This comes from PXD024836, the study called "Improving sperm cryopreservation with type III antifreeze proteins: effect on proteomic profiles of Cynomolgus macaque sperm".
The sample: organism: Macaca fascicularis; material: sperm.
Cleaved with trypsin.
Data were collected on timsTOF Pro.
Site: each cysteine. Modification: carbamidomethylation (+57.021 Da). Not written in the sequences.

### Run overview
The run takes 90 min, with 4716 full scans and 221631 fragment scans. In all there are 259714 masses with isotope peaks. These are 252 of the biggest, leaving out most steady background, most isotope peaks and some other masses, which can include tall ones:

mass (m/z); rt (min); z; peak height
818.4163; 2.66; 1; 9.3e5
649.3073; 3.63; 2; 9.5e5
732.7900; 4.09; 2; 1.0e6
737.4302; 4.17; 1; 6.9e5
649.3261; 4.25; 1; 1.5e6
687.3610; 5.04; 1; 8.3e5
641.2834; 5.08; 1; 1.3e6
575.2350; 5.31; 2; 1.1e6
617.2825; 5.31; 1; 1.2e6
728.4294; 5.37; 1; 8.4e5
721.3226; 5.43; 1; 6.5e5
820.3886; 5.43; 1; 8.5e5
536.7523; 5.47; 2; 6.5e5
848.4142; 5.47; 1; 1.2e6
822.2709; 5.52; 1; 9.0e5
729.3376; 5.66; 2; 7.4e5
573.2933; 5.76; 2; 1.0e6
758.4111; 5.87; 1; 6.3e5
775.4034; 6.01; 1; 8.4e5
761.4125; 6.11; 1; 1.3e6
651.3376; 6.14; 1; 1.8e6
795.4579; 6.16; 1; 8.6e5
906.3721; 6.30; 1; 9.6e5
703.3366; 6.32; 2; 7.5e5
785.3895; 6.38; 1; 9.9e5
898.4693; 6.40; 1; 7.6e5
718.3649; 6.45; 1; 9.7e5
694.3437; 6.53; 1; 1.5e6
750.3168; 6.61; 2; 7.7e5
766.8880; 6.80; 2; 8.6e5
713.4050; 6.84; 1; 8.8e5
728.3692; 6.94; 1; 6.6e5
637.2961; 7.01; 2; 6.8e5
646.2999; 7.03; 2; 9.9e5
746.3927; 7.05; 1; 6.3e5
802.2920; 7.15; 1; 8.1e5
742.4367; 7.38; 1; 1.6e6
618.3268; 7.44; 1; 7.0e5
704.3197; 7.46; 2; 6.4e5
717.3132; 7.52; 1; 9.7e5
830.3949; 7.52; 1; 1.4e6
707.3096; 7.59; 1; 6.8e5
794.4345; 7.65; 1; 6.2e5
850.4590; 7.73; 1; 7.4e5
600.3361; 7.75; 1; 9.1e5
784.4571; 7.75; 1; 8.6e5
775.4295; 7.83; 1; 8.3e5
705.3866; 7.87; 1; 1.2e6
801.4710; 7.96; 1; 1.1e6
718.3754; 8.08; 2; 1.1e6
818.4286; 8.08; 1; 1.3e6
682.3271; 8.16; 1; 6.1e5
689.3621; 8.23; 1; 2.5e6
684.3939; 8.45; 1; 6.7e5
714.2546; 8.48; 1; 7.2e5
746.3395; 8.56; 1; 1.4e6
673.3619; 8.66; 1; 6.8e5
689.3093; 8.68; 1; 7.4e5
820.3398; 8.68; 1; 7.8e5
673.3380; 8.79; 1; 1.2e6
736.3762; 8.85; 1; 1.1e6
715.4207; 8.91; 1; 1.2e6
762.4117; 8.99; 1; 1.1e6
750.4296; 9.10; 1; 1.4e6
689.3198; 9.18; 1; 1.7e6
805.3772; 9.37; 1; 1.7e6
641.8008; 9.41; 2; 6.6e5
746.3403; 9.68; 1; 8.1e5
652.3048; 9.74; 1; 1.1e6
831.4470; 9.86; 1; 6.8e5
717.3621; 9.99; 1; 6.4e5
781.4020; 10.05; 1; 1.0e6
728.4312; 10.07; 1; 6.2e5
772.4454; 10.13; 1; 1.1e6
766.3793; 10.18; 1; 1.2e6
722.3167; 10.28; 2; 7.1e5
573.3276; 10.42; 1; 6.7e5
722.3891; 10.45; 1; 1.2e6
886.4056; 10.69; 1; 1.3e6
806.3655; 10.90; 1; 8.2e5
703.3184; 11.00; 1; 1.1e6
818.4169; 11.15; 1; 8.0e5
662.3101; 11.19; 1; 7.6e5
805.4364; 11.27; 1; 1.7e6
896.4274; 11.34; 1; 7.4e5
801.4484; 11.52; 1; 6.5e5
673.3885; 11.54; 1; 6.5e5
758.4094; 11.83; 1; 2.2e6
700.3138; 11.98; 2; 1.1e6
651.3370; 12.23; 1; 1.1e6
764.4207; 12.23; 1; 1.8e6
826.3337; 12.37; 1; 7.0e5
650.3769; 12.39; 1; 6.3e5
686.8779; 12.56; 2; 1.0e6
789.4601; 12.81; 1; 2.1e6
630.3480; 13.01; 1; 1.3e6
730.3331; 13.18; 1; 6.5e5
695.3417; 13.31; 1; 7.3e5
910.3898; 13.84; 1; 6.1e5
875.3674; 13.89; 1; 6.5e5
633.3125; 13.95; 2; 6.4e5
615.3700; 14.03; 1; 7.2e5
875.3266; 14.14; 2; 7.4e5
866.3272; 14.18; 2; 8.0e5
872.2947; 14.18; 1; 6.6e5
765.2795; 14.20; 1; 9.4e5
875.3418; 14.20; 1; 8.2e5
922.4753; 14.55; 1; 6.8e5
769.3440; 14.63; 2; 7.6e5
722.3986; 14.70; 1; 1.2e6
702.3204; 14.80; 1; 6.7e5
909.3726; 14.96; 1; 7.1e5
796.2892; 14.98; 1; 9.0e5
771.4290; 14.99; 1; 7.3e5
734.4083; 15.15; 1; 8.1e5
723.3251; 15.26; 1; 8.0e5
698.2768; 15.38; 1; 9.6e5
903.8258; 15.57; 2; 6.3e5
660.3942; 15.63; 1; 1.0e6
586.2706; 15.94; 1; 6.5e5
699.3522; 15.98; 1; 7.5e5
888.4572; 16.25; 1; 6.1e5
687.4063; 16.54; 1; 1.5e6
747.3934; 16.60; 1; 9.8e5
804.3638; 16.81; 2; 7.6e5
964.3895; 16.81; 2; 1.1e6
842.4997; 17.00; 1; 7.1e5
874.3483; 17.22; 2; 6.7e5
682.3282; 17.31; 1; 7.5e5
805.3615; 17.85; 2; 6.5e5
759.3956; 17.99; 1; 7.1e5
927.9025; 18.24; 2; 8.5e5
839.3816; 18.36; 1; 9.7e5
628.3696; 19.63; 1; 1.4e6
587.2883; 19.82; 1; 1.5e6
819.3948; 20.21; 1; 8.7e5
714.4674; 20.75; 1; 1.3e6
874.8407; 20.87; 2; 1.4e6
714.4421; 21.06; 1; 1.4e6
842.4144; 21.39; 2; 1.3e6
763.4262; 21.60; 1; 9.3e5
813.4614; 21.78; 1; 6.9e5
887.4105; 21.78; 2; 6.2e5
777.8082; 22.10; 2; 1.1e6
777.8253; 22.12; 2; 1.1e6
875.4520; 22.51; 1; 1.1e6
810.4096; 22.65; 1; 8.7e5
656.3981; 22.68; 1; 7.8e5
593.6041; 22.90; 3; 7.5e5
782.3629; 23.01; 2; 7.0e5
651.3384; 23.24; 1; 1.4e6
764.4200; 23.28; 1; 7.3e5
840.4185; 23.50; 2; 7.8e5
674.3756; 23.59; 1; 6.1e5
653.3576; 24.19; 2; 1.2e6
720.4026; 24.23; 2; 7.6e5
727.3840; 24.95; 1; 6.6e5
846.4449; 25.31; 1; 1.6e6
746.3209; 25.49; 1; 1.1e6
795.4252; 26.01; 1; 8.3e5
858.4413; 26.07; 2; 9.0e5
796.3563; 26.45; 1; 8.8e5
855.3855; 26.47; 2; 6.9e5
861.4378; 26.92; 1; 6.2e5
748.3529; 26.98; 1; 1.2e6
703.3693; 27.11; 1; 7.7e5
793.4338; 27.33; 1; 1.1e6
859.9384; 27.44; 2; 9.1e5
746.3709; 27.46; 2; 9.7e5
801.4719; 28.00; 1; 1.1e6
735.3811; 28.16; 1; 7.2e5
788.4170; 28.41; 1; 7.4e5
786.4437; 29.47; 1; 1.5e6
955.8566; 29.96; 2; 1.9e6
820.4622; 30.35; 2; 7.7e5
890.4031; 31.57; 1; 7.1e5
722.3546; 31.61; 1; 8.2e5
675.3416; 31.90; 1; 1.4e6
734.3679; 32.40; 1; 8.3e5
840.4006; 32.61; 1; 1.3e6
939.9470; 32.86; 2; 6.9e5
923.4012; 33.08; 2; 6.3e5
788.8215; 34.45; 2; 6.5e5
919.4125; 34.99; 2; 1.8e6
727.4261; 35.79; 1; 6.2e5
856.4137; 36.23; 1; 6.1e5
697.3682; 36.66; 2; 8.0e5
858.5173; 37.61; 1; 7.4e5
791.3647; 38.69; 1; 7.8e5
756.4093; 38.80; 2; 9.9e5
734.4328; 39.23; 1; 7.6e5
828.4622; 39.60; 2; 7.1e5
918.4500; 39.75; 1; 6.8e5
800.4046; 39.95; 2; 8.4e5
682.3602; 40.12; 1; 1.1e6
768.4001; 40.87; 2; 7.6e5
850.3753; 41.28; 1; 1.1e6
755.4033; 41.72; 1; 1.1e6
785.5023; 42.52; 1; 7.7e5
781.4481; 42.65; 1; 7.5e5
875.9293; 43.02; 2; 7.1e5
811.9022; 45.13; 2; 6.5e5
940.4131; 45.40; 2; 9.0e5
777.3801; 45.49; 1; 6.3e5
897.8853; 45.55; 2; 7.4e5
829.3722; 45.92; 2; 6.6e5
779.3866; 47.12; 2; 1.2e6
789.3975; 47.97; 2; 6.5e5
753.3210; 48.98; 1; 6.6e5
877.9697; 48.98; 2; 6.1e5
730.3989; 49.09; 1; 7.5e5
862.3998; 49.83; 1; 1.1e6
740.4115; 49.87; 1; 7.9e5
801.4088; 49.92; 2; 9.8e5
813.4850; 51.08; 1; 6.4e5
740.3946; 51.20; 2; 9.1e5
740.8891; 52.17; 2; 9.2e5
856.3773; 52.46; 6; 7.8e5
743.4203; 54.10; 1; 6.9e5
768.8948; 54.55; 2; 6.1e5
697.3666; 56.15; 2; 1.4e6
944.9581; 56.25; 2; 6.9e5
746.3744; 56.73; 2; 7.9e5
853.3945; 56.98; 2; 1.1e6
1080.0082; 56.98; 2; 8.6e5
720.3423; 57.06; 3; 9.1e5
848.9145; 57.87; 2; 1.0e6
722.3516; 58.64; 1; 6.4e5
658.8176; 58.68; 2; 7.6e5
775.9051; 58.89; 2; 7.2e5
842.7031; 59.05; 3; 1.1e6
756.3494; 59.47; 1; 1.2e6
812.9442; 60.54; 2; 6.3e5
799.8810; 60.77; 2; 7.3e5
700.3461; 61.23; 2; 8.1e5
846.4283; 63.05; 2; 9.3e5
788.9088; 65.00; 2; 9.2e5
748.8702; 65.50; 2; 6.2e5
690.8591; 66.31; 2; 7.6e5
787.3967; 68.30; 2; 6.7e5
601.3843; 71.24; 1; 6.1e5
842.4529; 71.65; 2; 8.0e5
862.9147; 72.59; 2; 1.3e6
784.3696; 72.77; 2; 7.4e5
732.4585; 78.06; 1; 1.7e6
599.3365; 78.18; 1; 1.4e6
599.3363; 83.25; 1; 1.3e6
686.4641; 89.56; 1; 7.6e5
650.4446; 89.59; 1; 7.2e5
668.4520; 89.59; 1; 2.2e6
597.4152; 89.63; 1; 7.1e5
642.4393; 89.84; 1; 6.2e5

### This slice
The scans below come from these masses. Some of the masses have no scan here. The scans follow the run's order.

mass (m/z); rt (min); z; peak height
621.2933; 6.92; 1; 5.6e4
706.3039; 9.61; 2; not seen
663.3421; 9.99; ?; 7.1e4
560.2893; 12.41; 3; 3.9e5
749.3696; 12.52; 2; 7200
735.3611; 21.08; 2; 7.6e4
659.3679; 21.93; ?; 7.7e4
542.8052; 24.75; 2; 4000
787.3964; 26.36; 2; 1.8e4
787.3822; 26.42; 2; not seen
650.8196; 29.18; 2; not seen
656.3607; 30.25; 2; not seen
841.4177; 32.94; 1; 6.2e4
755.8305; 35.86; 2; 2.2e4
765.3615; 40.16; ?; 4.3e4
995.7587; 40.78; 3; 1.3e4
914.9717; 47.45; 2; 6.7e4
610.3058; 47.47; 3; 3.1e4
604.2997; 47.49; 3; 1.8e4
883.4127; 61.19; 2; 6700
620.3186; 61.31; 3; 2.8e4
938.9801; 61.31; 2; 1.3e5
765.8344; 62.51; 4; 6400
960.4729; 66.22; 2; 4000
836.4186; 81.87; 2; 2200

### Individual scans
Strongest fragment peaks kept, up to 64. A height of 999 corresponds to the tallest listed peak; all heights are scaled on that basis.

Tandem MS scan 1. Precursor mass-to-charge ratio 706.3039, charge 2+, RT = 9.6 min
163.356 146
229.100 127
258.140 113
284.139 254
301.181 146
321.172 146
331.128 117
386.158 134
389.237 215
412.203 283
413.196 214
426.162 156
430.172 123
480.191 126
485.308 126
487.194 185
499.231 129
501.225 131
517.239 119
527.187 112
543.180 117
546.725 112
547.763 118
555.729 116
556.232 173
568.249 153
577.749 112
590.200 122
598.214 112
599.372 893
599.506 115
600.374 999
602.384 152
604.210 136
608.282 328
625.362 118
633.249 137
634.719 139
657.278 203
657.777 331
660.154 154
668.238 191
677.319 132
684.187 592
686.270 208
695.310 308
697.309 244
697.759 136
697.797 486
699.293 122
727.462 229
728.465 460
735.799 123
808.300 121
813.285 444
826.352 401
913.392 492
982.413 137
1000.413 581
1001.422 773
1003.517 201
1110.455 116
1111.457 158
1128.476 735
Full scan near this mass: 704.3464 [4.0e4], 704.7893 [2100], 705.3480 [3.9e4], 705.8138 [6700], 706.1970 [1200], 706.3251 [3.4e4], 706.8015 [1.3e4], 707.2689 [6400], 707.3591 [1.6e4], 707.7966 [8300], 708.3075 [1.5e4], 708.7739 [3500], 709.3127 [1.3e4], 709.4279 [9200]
Annotated peaks:
y3 +SSK	321.17
y6 +TGE	608.28
y7 +S	695.31
y8 +M	826.35
y9 +S	913.39
y10 +S	1000.41
y11 +Q	1128.48
y12^2 +W	657.78
b2 +PW	284.14
b3 +Q	412.20
b4 +S	499.23
y7-H2O	677.32
y10-H2O	982.41
y11-H2O	1110.46
y11-NH3	1111.46
y11-H2O^2	555.73
y11-NH3^2	556.23
b5-H2O	568.25
b6-H2O	699.29
parent-H2O^2	697.31
parent-NH3^2	697.80
Match: PWQSSMSTGESSK
ID confidence: confident

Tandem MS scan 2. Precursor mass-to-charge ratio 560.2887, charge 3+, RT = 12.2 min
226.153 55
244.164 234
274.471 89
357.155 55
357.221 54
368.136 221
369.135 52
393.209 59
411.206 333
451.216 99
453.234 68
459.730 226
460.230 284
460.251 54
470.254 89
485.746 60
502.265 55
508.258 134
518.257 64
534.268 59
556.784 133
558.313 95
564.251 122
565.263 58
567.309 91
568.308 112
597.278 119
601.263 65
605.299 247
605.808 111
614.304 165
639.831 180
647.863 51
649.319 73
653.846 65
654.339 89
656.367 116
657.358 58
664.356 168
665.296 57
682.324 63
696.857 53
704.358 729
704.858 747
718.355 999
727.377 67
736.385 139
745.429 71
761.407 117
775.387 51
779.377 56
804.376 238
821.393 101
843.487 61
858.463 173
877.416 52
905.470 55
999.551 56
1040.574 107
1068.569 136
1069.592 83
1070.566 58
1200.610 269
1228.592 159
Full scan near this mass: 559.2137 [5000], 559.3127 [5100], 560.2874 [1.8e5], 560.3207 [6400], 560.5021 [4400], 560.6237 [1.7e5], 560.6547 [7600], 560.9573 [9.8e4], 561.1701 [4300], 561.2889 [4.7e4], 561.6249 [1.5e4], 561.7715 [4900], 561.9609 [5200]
Annotated peaks: none
Match: not identified

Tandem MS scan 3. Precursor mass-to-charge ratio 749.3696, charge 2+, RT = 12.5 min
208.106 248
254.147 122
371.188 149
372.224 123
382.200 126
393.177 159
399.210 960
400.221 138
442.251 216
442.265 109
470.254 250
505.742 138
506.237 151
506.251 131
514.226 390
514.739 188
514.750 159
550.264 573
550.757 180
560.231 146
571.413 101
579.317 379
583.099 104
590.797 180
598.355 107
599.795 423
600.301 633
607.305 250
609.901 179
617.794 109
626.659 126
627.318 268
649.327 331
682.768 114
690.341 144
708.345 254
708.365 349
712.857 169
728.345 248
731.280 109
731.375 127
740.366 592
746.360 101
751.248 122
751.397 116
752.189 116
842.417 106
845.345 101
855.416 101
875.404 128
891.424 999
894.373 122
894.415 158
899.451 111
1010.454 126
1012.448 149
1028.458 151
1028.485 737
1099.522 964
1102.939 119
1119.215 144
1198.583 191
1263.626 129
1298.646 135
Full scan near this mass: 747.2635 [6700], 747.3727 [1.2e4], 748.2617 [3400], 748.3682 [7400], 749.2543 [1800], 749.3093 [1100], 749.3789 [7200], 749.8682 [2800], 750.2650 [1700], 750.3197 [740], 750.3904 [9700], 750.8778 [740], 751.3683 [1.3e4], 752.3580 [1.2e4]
Annotated peaks:
y3 +SHR	399.21
y4 +D	514.23
y5 +L	627.32
y7 +TY	891.42
y8 +H	1028.49
y8^2	514.75
y10 +VA	1198.58
y10^2	599.80
y11^2 +V	649.33
b5	470.25
b6 +H	607.31
b7 +T	708.37
b10 +YLD	1099.52
b10^2	550.26
y8-H2O	1010.45
y8-H2O^2	505.74
y8-NH3^2	506.24
y10-H2O^2	590.80
b7-H2O	690.34
a5	442.27
a6	579.32
parent-H2O^2	740.37
Match: AEVVAHTYLDSHR
ID confidence: confident

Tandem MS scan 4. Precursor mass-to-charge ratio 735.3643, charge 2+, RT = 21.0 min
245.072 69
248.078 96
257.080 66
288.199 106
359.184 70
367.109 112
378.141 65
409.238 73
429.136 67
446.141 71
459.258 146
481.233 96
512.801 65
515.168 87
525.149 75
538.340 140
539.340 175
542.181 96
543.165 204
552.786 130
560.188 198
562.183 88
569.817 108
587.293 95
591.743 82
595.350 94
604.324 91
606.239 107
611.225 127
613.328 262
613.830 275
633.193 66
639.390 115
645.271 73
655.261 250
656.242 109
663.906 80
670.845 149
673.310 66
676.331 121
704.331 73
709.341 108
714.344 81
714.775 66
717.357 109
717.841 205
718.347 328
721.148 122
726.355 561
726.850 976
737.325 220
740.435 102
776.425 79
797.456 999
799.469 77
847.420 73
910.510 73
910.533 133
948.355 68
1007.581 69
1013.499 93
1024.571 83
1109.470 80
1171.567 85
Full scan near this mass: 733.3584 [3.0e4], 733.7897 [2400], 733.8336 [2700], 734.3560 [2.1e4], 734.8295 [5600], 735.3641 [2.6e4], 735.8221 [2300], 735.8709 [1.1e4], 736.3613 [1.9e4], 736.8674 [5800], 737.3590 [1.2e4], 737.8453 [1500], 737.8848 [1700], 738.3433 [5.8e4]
Annotated peaks:
y2 +LR	288.20
y4 +HL	538.34
y5 +T	639.39
y6 +T	740.44
y7 +G	797.46
y8 +L	910.53
y9 +N	1024.57
y9^2	512.80
y10^2 +N	569.82
y11^2 +S	613.33
y12^2 +D	670.85
b2 +ED	245.07
b4 +SN	446.14
b5 +N	560.19
y11-H2O^2	604.32
b5-H2O	542.18
b5-NH3	543.17
b6-H2O	655.26
b6-NH3	656.24
parent-H2O^2	726.36
parent-NH3^2	726.85
y11^2 M+1	613.83
Match: EDSNNLGTTHLLR
ID confidence: confident

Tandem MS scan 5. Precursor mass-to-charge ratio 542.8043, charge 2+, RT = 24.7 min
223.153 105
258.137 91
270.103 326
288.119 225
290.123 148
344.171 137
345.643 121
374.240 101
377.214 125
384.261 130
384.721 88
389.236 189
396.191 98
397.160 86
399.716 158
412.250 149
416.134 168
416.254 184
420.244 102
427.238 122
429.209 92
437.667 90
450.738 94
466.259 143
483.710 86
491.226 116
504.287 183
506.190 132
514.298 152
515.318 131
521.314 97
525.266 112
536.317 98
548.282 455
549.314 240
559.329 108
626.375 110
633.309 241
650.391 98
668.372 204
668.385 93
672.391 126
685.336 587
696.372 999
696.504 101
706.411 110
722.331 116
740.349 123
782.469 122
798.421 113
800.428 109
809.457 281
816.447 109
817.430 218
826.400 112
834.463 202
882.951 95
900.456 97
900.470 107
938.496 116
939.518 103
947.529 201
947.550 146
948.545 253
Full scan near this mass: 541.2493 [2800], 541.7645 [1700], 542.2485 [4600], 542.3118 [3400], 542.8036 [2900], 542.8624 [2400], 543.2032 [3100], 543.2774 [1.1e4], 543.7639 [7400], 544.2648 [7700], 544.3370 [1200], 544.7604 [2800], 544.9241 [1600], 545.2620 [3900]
Annotated peaks:
y3 +LEK	389.24
y4 +F	536.32
y6 +GL	706.41
y7 +Q	834.46
y8 +L	947.55
b5	549.31
b6 +F	696.37
b7 +L	809.46
b8 +E	938.50
y7-H2O	816.45
y7-NH3	817.43
a2	223.15
a5	521.31
a6	668.39
internal LFL	374.24
internal LQGL	412.25
Match: HLQGLFLEK
ID confidence: confident

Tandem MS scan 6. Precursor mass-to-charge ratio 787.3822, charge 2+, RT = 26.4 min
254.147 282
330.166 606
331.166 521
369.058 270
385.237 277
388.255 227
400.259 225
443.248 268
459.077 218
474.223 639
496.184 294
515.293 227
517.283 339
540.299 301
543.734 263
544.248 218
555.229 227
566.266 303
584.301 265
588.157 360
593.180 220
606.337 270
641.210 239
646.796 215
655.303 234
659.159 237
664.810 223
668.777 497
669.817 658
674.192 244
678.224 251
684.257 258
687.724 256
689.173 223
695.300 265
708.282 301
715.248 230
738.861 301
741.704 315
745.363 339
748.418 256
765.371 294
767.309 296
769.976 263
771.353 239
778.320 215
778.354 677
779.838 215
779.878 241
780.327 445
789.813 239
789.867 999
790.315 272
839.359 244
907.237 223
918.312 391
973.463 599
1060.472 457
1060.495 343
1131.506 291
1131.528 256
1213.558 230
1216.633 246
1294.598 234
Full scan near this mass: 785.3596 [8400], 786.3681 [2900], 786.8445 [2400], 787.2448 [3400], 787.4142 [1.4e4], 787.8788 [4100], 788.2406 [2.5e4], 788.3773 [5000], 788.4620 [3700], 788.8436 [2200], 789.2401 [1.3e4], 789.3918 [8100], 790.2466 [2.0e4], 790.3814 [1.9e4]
Annotated peaks:
y4	474.22
y10	973.46
y11 +S	1060.50
y12 +A	1131.53
y12^2	566.27
b3 +SLE	330.17
b4 +L	443.25
b8	745.36
Match: SLELASGSGQGLSPDR
ID confidence: possible

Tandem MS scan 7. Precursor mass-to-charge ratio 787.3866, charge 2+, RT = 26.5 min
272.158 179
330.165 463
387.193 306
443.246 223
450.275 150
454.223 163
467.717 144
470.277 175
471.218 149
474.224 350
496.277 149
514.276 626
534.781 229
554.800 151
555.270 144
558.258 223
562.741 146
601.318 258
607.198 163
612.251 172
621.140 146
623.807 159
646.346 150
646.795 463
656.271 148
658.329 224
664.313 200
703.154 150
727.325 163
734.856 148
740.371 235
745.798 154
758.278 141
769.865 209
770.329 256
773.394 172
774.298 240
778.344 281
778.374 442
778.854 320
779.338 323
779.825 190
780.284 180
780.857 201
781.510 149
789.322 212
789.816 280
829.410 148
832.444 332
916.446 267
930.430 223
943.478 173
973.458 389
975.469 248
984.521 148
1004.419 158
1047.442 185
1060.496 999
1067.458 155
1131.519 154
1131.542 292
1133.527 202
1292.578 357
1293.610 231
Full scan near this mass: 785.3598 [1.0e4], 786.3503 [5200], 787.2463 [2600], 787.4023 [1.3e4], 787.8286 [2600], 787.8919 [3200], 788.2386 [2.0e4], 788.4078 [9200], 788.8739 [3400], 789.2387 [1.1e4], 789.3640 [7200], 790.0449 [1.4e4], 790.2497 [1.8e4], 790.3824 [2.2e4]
Annotated peaks:
y3 +PDR	387.19
y4 +S	474.22
y8	829.41
y9 +S	916.45
y10 +G	973.46
y11 +S	1060.50
y12 +A	1131.54
b3 +SLE	330.17
b4 +L	443.25
b5 +A	514.28
b6 +S	601.32
b7 +G	658.33
b10 +SGQ	930.43
y15-H2O^2	734.86
b5-H2O	496.28
parent-H2O^2	778.37
internal LAS	272.16
Match: SLELASGSGQGLSPDR
ID confidence: confident

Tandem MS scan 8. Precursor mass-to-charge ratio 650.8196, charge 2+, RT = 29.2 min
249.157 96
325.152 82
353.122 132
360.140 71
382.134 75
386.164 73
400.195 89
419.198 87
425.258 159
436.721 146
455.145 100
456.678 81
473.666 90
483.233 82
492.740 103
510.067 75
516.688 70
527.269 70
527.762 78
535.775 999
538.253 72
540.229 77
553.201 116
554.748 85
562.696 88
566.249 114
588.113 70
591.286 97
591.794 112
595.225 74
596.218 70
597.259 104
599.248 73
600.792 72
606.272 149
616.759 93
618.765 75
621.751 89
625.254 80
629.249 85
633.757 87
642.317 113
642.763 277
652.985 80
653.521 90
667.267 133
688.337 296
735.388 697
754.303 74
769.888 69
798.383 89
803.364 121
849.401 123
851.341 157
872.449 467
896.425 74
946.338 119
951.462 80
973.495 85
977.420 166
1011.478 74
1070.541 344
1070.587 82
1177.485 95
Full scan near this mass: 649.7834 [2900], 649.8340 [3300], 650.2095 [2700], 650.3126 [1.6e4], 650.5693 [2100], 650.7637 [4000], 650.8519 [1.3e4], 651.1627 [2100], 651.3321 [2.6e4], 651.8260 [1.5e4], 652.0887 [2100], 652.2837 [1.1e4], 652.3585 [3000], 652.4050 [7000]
Annotated peaks:
y3 +IHR	425.26
y5 +YF	735.39
y6 +H	872.45
y6^2	436.72
y7 +T	973.50
y8 +P	1070.54
y8^2	535.78
b5	566.25
y8-NH3^2	527.27
y9-H2O^2	591.29
y9-NH3^2	591.79
a5	538.25
parent-NH3^2	642.32
Match: TEPTHYFIHR
ID confidence: confident

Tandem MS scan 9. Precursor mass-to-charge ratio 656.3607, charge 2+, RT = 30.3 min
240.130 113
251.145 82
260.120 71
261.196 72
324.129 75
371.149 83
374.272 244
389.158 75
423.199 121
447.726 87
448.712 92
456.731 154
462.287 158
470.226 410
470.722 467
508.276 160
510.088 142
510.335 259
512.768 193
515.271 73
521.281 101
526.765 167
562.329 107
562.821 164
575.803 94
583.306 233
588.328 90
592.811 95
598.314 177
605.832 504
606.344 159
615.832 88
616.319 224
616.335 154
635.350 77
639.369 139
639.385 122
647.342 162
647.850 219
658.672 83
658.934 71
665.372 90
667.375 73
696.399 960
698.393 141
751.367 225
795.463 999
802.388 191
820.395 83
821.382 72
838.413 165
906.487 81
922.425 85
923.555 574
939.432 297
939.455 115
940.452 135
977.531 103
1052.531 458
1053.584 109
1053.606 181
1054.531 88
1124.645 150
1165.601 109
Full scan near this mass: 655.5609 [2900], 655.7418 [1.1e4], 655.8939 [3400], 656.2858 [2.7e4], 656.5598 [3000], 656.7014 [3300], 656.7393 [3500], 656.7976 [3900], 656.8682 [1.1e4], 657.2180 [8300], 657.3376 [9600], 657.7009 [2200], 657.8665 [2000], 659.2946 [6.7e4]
Annotated peaks:
y4	510.34
y5 +E	639.39
y6 +G	696.40
y7 +V	795.46
y8 +K	923.56
y8^2	462.29
y10^2 +AE	562.33
y11^2 +S	605.83
b3 +TSA	260.12
b4 +E	389.16
b6 +KV	616.34
b8 +GE	802.39
b9 +H	939.46
b9^2	470.23
b10 +I	1052.53
b10^2	526.77
b11 +L	1165.60
b11^2	583.31
b4-H2O	371.15
b6-H2O	598.31
b9-NH3	922.43
a6	588.33
parent-NH3^2	647.85
internal GEH	324.13
b9 M+1	940.45
Match: TSAEKVGEHILK
ID confidence: confident

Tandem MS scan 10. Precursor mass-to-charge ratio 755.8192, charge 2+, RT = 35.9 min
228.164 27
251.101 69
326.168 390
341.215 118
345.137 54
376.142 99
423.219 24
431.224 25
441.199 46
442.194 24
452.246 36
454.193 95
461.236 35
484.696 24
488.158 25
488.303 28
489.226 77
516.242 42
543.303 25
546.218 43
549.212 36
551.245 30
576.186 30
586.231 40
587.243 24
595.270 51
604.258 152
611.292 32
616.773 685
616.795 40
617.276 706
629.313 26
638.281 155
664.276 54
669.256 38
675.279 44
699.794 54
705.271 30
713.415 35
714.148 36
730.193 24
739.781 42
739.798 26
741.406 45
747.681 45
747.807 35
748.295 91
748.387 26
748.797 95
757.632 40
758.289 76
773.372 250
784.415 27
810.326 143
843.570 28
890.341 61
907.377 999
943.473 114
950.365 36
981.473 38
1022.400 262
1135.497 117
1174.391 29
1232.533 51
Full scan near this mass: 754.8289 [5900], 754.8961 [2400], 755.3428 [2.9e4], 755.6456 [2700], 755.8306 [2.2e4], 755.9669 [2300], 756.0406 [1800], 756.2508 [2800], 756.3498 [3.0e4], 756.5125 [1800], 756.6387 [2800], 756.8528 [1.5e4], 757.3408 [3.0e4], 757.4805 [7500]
Annotated peaks:
y4	551.25
y5 +S	638.28
y7 +GD	810.33
y8 +P	907.38
y8^2	454.19
y9 +D	1022.40
y10 +L	1135.50
y11 +P	1232.53
y11^2	616.77
b3 +YDP	376.14
b4 +L	489.23
b5 +D	604.26
y8-NH3	890.34
a2	251.10
a4	461.24
internal DPL	326.17
internal PLDP	423.22
y11^2 M+1	617.28
Match: YDPLDPGDSNFDR
ID confidence: confident

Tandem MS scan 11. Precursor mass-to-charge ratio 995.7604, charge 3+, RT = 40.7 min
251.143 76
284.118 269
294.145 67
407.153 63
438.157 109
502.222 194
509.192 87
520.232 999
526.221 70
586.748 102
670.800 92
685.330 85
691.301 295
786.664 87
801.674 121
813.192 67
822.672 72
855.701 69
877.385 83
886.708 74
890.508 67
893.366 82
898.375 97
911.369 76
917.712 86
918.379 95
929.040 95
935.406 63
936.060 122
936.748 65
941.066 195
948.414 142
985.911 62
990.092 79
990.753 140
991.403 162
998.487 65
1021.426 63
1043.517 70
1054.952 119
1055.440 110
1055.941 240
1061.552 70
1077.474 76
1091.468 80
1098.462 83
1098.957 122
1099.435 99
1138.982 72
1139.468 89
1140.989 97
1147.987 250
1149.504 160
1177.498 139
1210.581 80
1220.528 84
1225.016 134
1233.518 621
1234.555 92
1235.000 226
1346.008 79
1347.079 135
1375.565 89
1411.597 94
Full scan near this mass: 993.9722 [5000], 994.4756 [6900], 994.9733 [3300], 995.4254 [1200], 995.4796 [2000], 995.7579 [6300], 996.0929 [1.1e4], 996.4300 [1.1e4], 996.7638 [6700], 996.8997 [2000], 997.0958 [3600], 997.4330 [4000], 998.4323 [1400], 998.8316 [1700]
Annotated peaks:
y3 +GAF	294.15
y5 +PE	520.23
y7 +GN	691.30
y9 +SV	877.39
y11 +EA	1077.47
b18^2	1054.95
b19^2 +S	1098.46
b20^2 +V	1147.99
b22^2 +GN	1233.52
y5-H2O	502.22
b20-H2O^2	1138.98
b20-NH3^2	1139.47
b22-NH3^2	1225.02
parent-NH3^3	990.09
b19^2 M+1	1098.96
Match: LHCNSACLTNTIHCPEEASVGNPEGAF
ID confidence: possible

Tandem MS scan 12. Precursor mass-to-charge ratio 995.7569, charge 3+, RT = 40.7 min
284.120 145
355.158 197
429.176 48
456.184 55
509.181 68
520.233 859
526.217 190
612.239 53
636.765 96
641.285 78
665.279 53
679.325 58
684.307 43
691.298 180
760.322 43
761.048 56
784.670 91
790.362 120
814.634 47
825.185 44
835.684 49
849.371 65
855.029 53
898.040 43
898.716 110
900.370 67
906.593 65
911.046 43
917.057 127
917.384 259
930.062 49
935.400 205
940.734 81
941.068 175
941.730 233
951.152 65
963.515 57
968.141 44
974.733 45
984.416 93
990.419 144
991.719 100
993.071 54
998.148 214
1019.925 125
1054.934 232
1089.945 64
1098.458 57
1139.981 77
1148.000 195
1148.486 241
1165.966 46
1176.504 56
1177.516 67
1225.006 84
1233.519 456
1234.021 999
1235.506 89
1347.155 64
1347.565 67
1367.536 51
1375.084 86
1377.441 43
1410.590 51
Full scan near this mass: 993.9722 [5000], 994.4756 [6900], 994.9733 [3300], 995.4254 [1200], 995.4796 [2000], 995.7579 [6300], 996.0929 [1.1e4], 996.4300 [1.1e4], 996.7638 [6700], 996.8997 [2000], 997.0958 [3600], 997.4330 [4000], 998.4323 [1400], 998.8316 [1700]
Annotated peaks:
y5	520.23
y7 +GN	691.30
y8 +V	790.36
b5	612.24
b11^2	636.77
b18^2	1054.93
b19^2 +S	1098.46
b20^2 +V	1148.00
b21^2 +G	1176.50
b22^2 +N	1233.52
b25^2 +PEG	1375.08
b26^2 +A	1410.59
b6-H2O	665.28
b12-H2O^2	684.31
b19-NH3^2	1089.95
b22-NH3^2	1225.01
internal PEG	284.12
internal PEGA	355.16
b22^2 M+1	1234.02
Match: LHCNSACLTNTIHCPEEASVGNPEGAF
ID confidence: probable

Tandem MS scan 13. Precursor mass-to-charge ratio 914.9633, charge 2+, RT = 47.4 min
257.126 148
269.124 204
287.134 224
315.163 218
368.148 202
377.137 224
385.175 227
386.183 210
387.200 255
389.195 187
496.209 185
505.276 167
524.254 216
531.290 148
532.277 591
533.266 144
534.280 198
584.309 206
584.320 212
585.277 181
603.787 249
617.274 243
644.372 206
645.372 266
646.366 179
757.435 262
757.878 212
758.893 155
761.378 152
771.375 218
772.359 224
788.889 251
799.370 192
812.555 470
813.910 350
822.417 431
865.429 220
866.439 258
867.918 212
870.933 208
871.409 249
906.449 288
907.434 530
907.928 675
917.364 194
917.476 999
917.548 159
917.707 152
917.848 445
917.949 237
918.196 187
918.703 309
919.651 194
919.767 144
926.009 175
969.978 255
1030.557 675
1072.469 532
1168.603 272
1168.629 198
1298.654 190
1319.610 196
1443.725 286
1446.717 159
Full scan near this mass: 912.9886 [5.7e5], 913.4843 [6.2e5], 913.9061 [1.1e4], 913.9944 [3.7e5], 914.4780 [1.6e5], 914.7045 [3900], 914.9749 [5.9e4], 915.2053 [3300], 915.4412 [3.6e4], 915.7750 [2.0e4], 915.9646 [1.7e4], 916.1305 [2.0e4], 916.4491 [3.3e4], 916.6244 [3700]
Annotated peaks:
y4	531.29
y5 +L	644.37
y6 +L	757.44
y7 +C	917.48
y8 +L	1030.56
y9^2 +H	584.32
y11 +FE	1443.73
y12^2 +A	757.88
y14^2 +SQ	865.43
b3 +VSQ	315.16
b5 +AF	533.27
b7 +EH	799.37
b9 +LC	1072.47
b11 +LL	1298.65
a7	771.38
parent-NH3^2	906.45
internal SQA-H2O	269.12
internal SQA	287.13
internal LCL	387.20
Match: VSQAFEHLCLLQEVR
ID confidence: confident

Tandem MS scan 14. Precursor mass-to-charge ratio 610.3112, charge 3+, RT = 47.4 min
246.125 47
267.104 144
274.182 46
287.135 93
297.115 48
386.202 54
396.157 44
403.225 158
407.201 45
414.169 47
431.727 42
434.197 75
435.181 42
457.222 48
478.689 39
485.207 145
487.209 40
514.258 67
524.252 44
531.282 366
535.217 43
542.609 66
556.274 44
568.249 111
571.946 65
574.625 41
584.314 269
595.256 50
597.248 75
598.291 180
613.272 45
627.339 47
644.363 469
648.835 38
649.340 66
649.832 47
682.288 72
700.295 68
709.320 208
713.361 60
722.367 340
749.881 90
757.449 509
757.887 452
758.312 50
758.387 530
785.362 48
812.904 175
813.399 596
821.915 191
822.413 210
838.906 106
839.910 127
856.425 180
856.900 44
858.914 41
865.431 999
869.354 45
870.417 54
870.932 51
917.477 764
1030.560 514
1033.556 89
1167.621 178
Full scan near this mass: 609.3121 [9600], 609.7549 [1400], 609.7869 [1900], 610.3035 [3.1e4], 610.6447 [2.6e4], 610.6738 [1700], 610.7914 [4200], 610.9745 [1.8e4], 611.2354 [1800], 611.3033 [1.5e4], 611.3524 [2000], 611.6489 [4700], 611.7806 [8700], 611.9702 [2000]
The same neutral mass as scan 13, at another charge and at about the same time. The peaks in common include scan 13's y4, y5, y6, y7, y8, y9^2, y12^2 and y14^2.
Annotated peaks:
y2 +VR	274.18
y3 +E	403.23
y4 +Q	531.28
y5 +L	644.36
y6 +L	757.45
y7 +C	917.48
y8 +L	1030.56
y9 +H	1167.62
y9^2	584.31
y10^2 +E	648.84
y11^2 +F	722.37
y12^2 +A	757.89
y13^2 +Q	821.92
y14^2 +S	865.43
b4	386.20
b11^2	649.83
y4-NH3	514.26
y5-NH3	627.34
y11-H2O^2	713.36
y13-H2O^2	812.90
y13-NH3^2	813.40
y14-H2O^2	856.43
internal EH	267.10
internal SQAF	434.20
internal AFEH	485.21
y12^2 M+1	758.39
y13^2 M+1	822.41
Match: VSQAFEHLCLLQEVR
ID confidence: confident

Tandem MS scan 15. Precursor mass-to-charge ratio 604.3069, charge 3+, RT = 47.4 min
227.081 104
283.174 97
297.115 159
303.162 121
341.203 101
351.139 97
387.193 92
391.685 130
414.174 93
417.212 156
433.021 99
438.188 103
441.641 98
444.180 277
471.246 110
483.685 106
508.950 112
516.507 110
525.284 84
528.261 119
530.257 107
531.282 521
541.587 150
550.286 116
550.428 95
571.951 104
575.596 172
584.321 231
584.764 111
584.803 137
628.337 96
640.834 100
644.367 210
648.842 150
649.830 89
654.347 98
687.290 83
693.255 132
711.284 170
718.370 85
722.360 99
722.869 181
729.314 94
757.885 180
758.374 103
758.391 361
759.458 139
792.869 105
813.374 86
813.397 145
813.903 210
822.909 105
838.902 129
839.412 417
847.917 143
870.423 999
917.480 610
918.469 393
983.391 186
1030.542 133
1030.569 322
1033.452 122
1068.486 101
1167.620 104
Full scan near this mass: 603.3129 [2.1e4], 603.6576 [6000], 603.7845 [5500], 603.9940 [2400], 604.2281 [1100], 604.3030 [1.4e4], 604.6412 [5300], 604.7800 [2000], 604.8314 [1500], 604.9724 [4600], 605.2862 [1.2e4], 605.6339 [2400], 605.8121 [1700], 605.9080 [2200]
Against scan 14, this peptide measures about 18.01 Da lighter. Recurring here: scan 14's y5, y7, y8, y9, y9^2, y10^2, y11^2 and y12^2. Shifted by that mass, divided by the ion's charge: that scan's b11^2 to 640.83.
Annotated peaks:
y4	531.28
y5 +L	644.37
y7 +CL	917.48
y8 +L	1030.57
y9 +H	1167.62
y9^2	584.32
y10^2 +E	648.84
y11^2 +F	722.36
y12^2 +A	757.89
b11^2	640.83
y13-NH3^2	813.40
y14-NH3^2	847.92
internal FEH	414.17
y13-NH3^2 M+1	813.90
Match: VS(-h2o)QAFEHLCLLQEVR
ID confidence: probable

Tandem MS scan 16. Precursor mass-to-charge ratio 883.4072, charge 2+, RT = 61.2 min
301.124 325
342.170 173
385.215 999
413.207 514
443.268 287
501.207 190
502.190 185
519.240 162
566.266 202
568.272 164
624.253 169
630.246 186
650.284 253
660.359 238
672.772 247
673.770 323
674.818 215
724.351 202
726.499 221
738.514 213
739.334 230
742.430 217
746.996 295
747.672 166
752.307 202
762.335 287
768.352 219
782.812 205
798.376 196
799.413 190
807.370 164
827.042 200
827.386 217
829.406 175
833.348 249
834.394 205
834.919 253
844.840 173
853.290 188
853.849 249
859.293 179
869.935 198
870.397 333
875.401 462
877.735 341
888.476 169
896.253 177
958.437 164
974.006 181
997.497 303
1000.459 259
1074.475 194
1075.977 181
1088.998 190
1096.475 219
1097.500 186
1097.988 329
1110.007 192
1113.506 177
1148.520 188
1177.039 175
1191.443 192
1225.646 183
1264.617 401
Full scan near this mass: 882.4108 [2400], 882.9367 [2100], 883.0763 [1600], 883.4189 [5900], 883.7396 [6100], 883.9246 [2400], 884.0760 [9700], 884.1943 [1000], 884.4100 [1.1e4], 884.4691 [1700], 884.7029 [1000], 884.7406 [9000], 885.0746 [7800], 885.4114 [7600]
Annotated peaks:
y5	650.28
y8 +SFI	997.50
y11 +PVA	1264.62
b2 +NW	301.12
y13-H2O^2	724.35
Match: NWNSPVASFIMESQR
ID confidence: probable

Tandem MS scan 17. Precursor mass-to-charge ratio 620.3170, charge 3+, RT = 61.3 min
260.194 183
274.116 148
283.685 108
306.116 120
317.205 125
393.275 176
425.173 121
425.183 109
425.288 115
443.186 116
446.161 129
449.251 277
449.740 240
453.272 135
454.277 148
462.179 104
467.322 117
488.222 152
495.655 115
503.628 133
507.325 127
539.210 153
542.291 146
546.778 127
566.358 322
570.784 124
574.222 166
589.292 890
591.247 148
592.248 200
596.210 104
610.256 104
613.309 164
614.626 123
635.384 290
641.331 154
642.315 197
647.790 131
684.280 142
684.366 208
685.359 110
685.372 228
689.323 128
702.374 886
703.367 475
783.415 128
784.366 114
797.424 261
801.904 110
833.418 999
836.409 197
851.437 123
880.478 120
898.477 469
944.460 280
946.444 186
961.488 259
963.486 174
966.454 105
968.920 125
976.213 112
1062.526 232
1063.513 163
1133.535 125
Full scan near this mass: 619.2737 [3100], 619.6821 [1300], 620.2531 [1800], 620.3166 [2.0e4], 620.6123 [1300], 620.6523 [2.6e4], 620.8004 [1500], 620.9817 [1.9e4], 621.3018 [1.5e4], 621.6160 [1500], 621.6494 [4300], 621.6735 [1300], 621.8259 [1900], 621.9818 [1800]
Annotated peaks:
y2 +IK	260.19
y5 +ES(-h2o)M	589.29
y6 +L	702.37
y7 +M	833.42
y8 +Q	961.49
y9 +T	1062.53
y10 +A	1133.54
y14^2	801.90
b5	453.27
b6 +I	566.36
b6^2	283.69
b8 +CA	797.42
b9 +T	898.48
b9^2	449.74
y6-H2O	684.37
y6-NH3	685.36
y8-NH3	944.46
b9-H2O	880.48
b11-NH3^2	570.78
Match: AGKPVICATQMLES(-h2o)MIK
ID confidence: possible
Next best: AGKPVICATQMLE(-h2o)SMIK [unlikely]
Same sequence; the site is what is uncertain.

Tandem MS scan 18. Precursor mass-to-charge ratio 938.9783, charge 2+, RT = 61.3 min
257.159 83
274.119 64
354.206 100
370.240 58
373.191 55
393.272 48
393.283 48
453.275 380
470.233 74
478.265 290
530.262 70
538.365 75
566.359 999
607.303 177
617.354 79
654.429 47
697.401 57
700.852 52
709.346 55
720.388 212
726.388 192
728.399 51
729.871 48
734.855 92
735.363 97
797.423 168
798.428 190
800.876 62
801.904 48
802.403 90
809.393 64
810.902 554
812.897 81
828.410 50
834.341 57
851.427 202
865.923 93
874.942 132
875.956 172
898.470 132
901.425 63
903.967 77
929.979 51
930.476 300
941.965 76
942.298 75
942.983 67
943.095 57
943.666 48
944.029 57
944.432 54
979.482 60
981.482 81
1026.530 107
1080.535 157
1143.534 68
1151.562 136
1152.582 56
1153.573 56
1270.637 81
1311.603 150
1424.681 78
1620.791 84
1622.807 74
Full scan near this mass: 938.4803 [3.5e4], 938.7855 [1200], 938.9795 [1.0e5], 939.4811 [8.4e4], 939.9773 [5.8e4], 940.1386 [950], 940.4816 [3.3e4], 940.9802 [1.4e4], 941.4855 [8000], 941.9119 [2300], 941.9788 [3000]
Annotated peaks:
y4	478.27
y5 +E	607.30
y6 +L	720.39
y7 +M	851.43
y8 +Q	979.48
y9 +T	1080.54
y10 +A	1151.56
y11 +C	1311.60
y12 +I	1424.68
y14 +PV	1620.79
y14^2	810.90
y15^2 +K	874.94
b3 +AGK	257.16
b4 +P	354.21
b5 +V	453.28
b6 +I	566.36
b7 +C	726.39
b8 +A	797.42
b9 +T	898.47
b10 +Q	1026.53
b12 +ML	1270.64
b15^2 +ESM	809.39
b16^2 +I	865.92
y14-H2O^2	801.90
b14-H2O^2	734.86
b15-NH3^2	800.88
a6	538.37
parent-H2O^2	929.98
parent-NH3^2	930.48
internal IC	274.12
b14-H2O^2 M+1	735.36
y14-H2O^2 M+1	802.40
Match: AGKPVICATQMLESMIK
ID confidence: confident

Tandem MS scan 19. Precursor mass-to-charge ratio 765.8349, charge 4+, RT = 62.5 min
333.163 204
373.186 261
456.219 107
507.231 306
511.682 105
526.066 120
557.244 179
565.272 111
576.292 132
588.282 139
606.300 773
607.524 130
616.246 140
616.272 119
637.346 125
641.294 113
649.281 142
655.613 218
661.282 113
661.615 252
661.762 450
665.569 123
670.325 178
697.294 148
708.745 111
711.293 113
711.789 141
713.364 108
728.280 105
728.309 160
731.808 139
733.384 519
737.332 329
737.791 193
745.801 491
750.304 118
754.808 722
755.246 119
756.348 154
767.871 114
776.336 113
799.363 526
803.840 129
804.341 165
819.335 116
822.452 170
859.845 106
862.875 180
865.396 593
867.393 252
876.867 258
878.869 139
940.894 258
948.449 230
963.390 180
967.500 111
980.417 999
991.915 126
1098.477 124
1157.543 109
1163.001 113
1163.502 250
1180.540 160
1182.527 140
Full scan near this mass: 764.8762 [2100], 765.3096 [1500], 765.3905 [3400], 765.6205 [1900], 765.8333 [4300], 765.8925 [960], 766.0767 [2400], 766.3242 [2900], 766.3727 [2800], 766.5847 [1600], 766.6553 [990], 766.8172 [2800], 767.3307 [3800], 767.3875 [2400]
Annotated peaks:
y4	507.23
y5 +V	606.30
y6 +M	737.33
y7 +Q	865.40
y8 +D	980.42
y10 +TV	1180.54
b7	755.25
b12^2	661.76
b13^2 +V	711.29
b14^2 +S	754.81
b16^2 +PF	876.87
b17^2 +Q	940.89
b18^3 +T	661.28
b20^2 +VD	1098.48
y5-H2O	588.28
y8-NH3	963.39
y10-NH3	1163.50
b14-H2O^2	745.80
internal PFQ	373.19
b18^3 M+1	661.62
b13^2 M+1	711.79
Match: GHNDEDSLTHTDVSPFQTVDQMVSNMR
ID confidence: probable

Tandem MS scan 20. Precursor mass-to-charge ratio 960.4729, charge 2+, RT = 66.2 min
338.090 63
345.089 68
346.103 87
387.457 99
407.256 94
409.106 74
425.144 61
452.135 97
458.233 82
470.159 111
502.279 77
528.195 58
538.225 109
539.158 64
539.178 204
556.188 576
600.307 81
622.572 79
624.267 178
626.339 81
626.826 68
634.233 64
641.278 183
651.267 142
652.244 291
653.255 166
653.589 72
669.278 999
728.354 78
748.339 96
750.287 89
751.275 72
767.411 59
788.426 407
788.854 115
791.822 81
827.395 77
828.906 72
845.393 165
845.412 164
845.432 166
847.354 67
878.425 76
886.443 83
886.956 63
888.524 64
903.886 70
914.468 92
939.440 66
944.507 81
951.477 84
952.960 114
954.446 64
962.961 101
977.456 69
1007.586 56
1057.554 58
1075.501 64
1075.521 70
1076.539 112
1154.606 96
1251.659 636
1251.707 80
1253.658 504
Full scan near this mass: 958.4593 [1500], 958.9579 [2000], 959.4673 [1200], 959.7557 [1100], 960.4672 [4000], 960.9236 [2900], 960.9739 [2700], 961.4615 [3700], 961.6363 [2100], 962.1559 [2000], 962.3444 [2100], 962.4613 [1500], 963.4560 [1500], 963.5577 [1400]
Annotated peaks:
y7	845.41
y9 +LV	1057.55
y10 +P	1154.61
y11 +P	1251.66
y11^2	626.34
y14^2 +PNL	788.43
y15^2 +N	845.43
b5	556.19
b6 +L	669.28
b10	1075.52
y7-H2O	827.40
b5-NH3	539.18
b6-H2O	651.27
b6-NH3	652.24
a5	528.20
a6	641.28
parent-H2O^2	951.48
Match: DDNPNLPPLVRPEVDVM
ID confidence: probable

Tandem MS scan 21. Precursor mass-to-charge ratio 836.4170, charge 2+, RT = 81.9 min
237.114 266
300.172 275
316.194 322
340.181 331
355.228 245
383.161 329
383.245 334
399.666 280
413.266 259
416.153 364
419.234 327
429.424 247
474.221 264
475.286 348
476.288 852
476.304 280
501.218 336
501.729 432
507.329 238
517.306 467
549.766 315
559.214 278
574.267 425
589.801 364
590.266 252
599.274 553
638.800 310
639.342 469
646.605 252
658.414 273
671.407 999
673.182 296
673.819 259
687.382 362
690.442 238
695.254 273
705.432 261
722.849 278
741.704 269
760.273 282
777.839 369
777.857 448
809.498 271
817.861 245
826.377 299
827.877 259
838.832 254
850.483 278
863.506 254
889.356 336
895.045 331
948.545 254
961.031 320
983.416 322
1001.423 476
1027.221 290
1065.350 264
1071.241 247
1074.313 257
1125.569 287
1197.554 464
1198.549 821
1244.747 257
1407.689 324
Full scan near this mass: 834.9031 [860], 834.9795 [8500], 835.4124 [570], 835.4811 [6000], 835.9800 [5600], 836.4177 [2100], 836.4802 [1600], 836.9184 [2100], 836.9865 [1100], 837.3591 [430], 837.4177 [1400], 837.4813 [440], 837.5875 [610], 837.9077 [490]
Annotated peaks:
y4	475.29
y6 +PV	671.41
b4	559.21
b9	1001.42
b11 +PV	1197.55
b13 +PI	1407.69
b9-H2O	983.42
Match: TYYMSGGLQPVPIVF
ID confidence: likely

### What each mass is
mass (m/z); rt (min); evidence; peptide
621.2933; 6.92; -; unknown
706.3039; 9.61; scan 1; PWQSSMSTGESSK
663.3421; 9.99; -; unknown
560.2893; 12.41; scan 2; unknown
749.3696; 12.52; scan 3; AEVVAHTYLDSHR
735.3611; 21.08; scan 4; EDSNNLGTTHLLR
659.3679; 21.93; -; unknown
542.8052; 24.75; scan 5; HLQGLFLEK
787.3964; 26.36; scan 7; SLELASGSGQGLSPDR
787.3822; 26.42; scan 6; SLELASGSGQGLSPDR (uncertain)
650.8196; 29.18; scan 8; TEPTHYFIHR
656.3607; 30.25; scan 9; TSAEKVGEHILK
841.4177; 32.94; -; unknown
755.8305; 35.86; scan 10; YDPLDPGDSNFDR
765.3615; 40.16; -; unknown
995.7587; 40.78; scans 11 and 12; LHCNSACLTNTIHCPEEASVGNPEGAF
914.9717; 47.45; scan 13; VSQAFEHLCLLQEVR
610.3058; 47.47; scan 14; VSQAFEHLCLLQEVR
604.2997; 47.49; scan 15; VS(-h2o)QAFEHLCLLQEVR
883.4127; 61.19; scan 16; NWNSPVASFIMESQR
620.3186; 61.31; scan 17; AGKPVICATQMLES(-h2o)MIK (site uncertain)
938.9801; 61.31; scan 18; AGKPVICATQMLESMIK
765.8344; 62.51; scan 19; GHNDEDSLTHTDVSPFQTVDQMVSNMR
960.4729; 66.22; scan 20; DDNPNLPPLVRPEVDVM
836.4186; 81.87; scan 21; TYYMSGGLQPVPIVF (uncertain)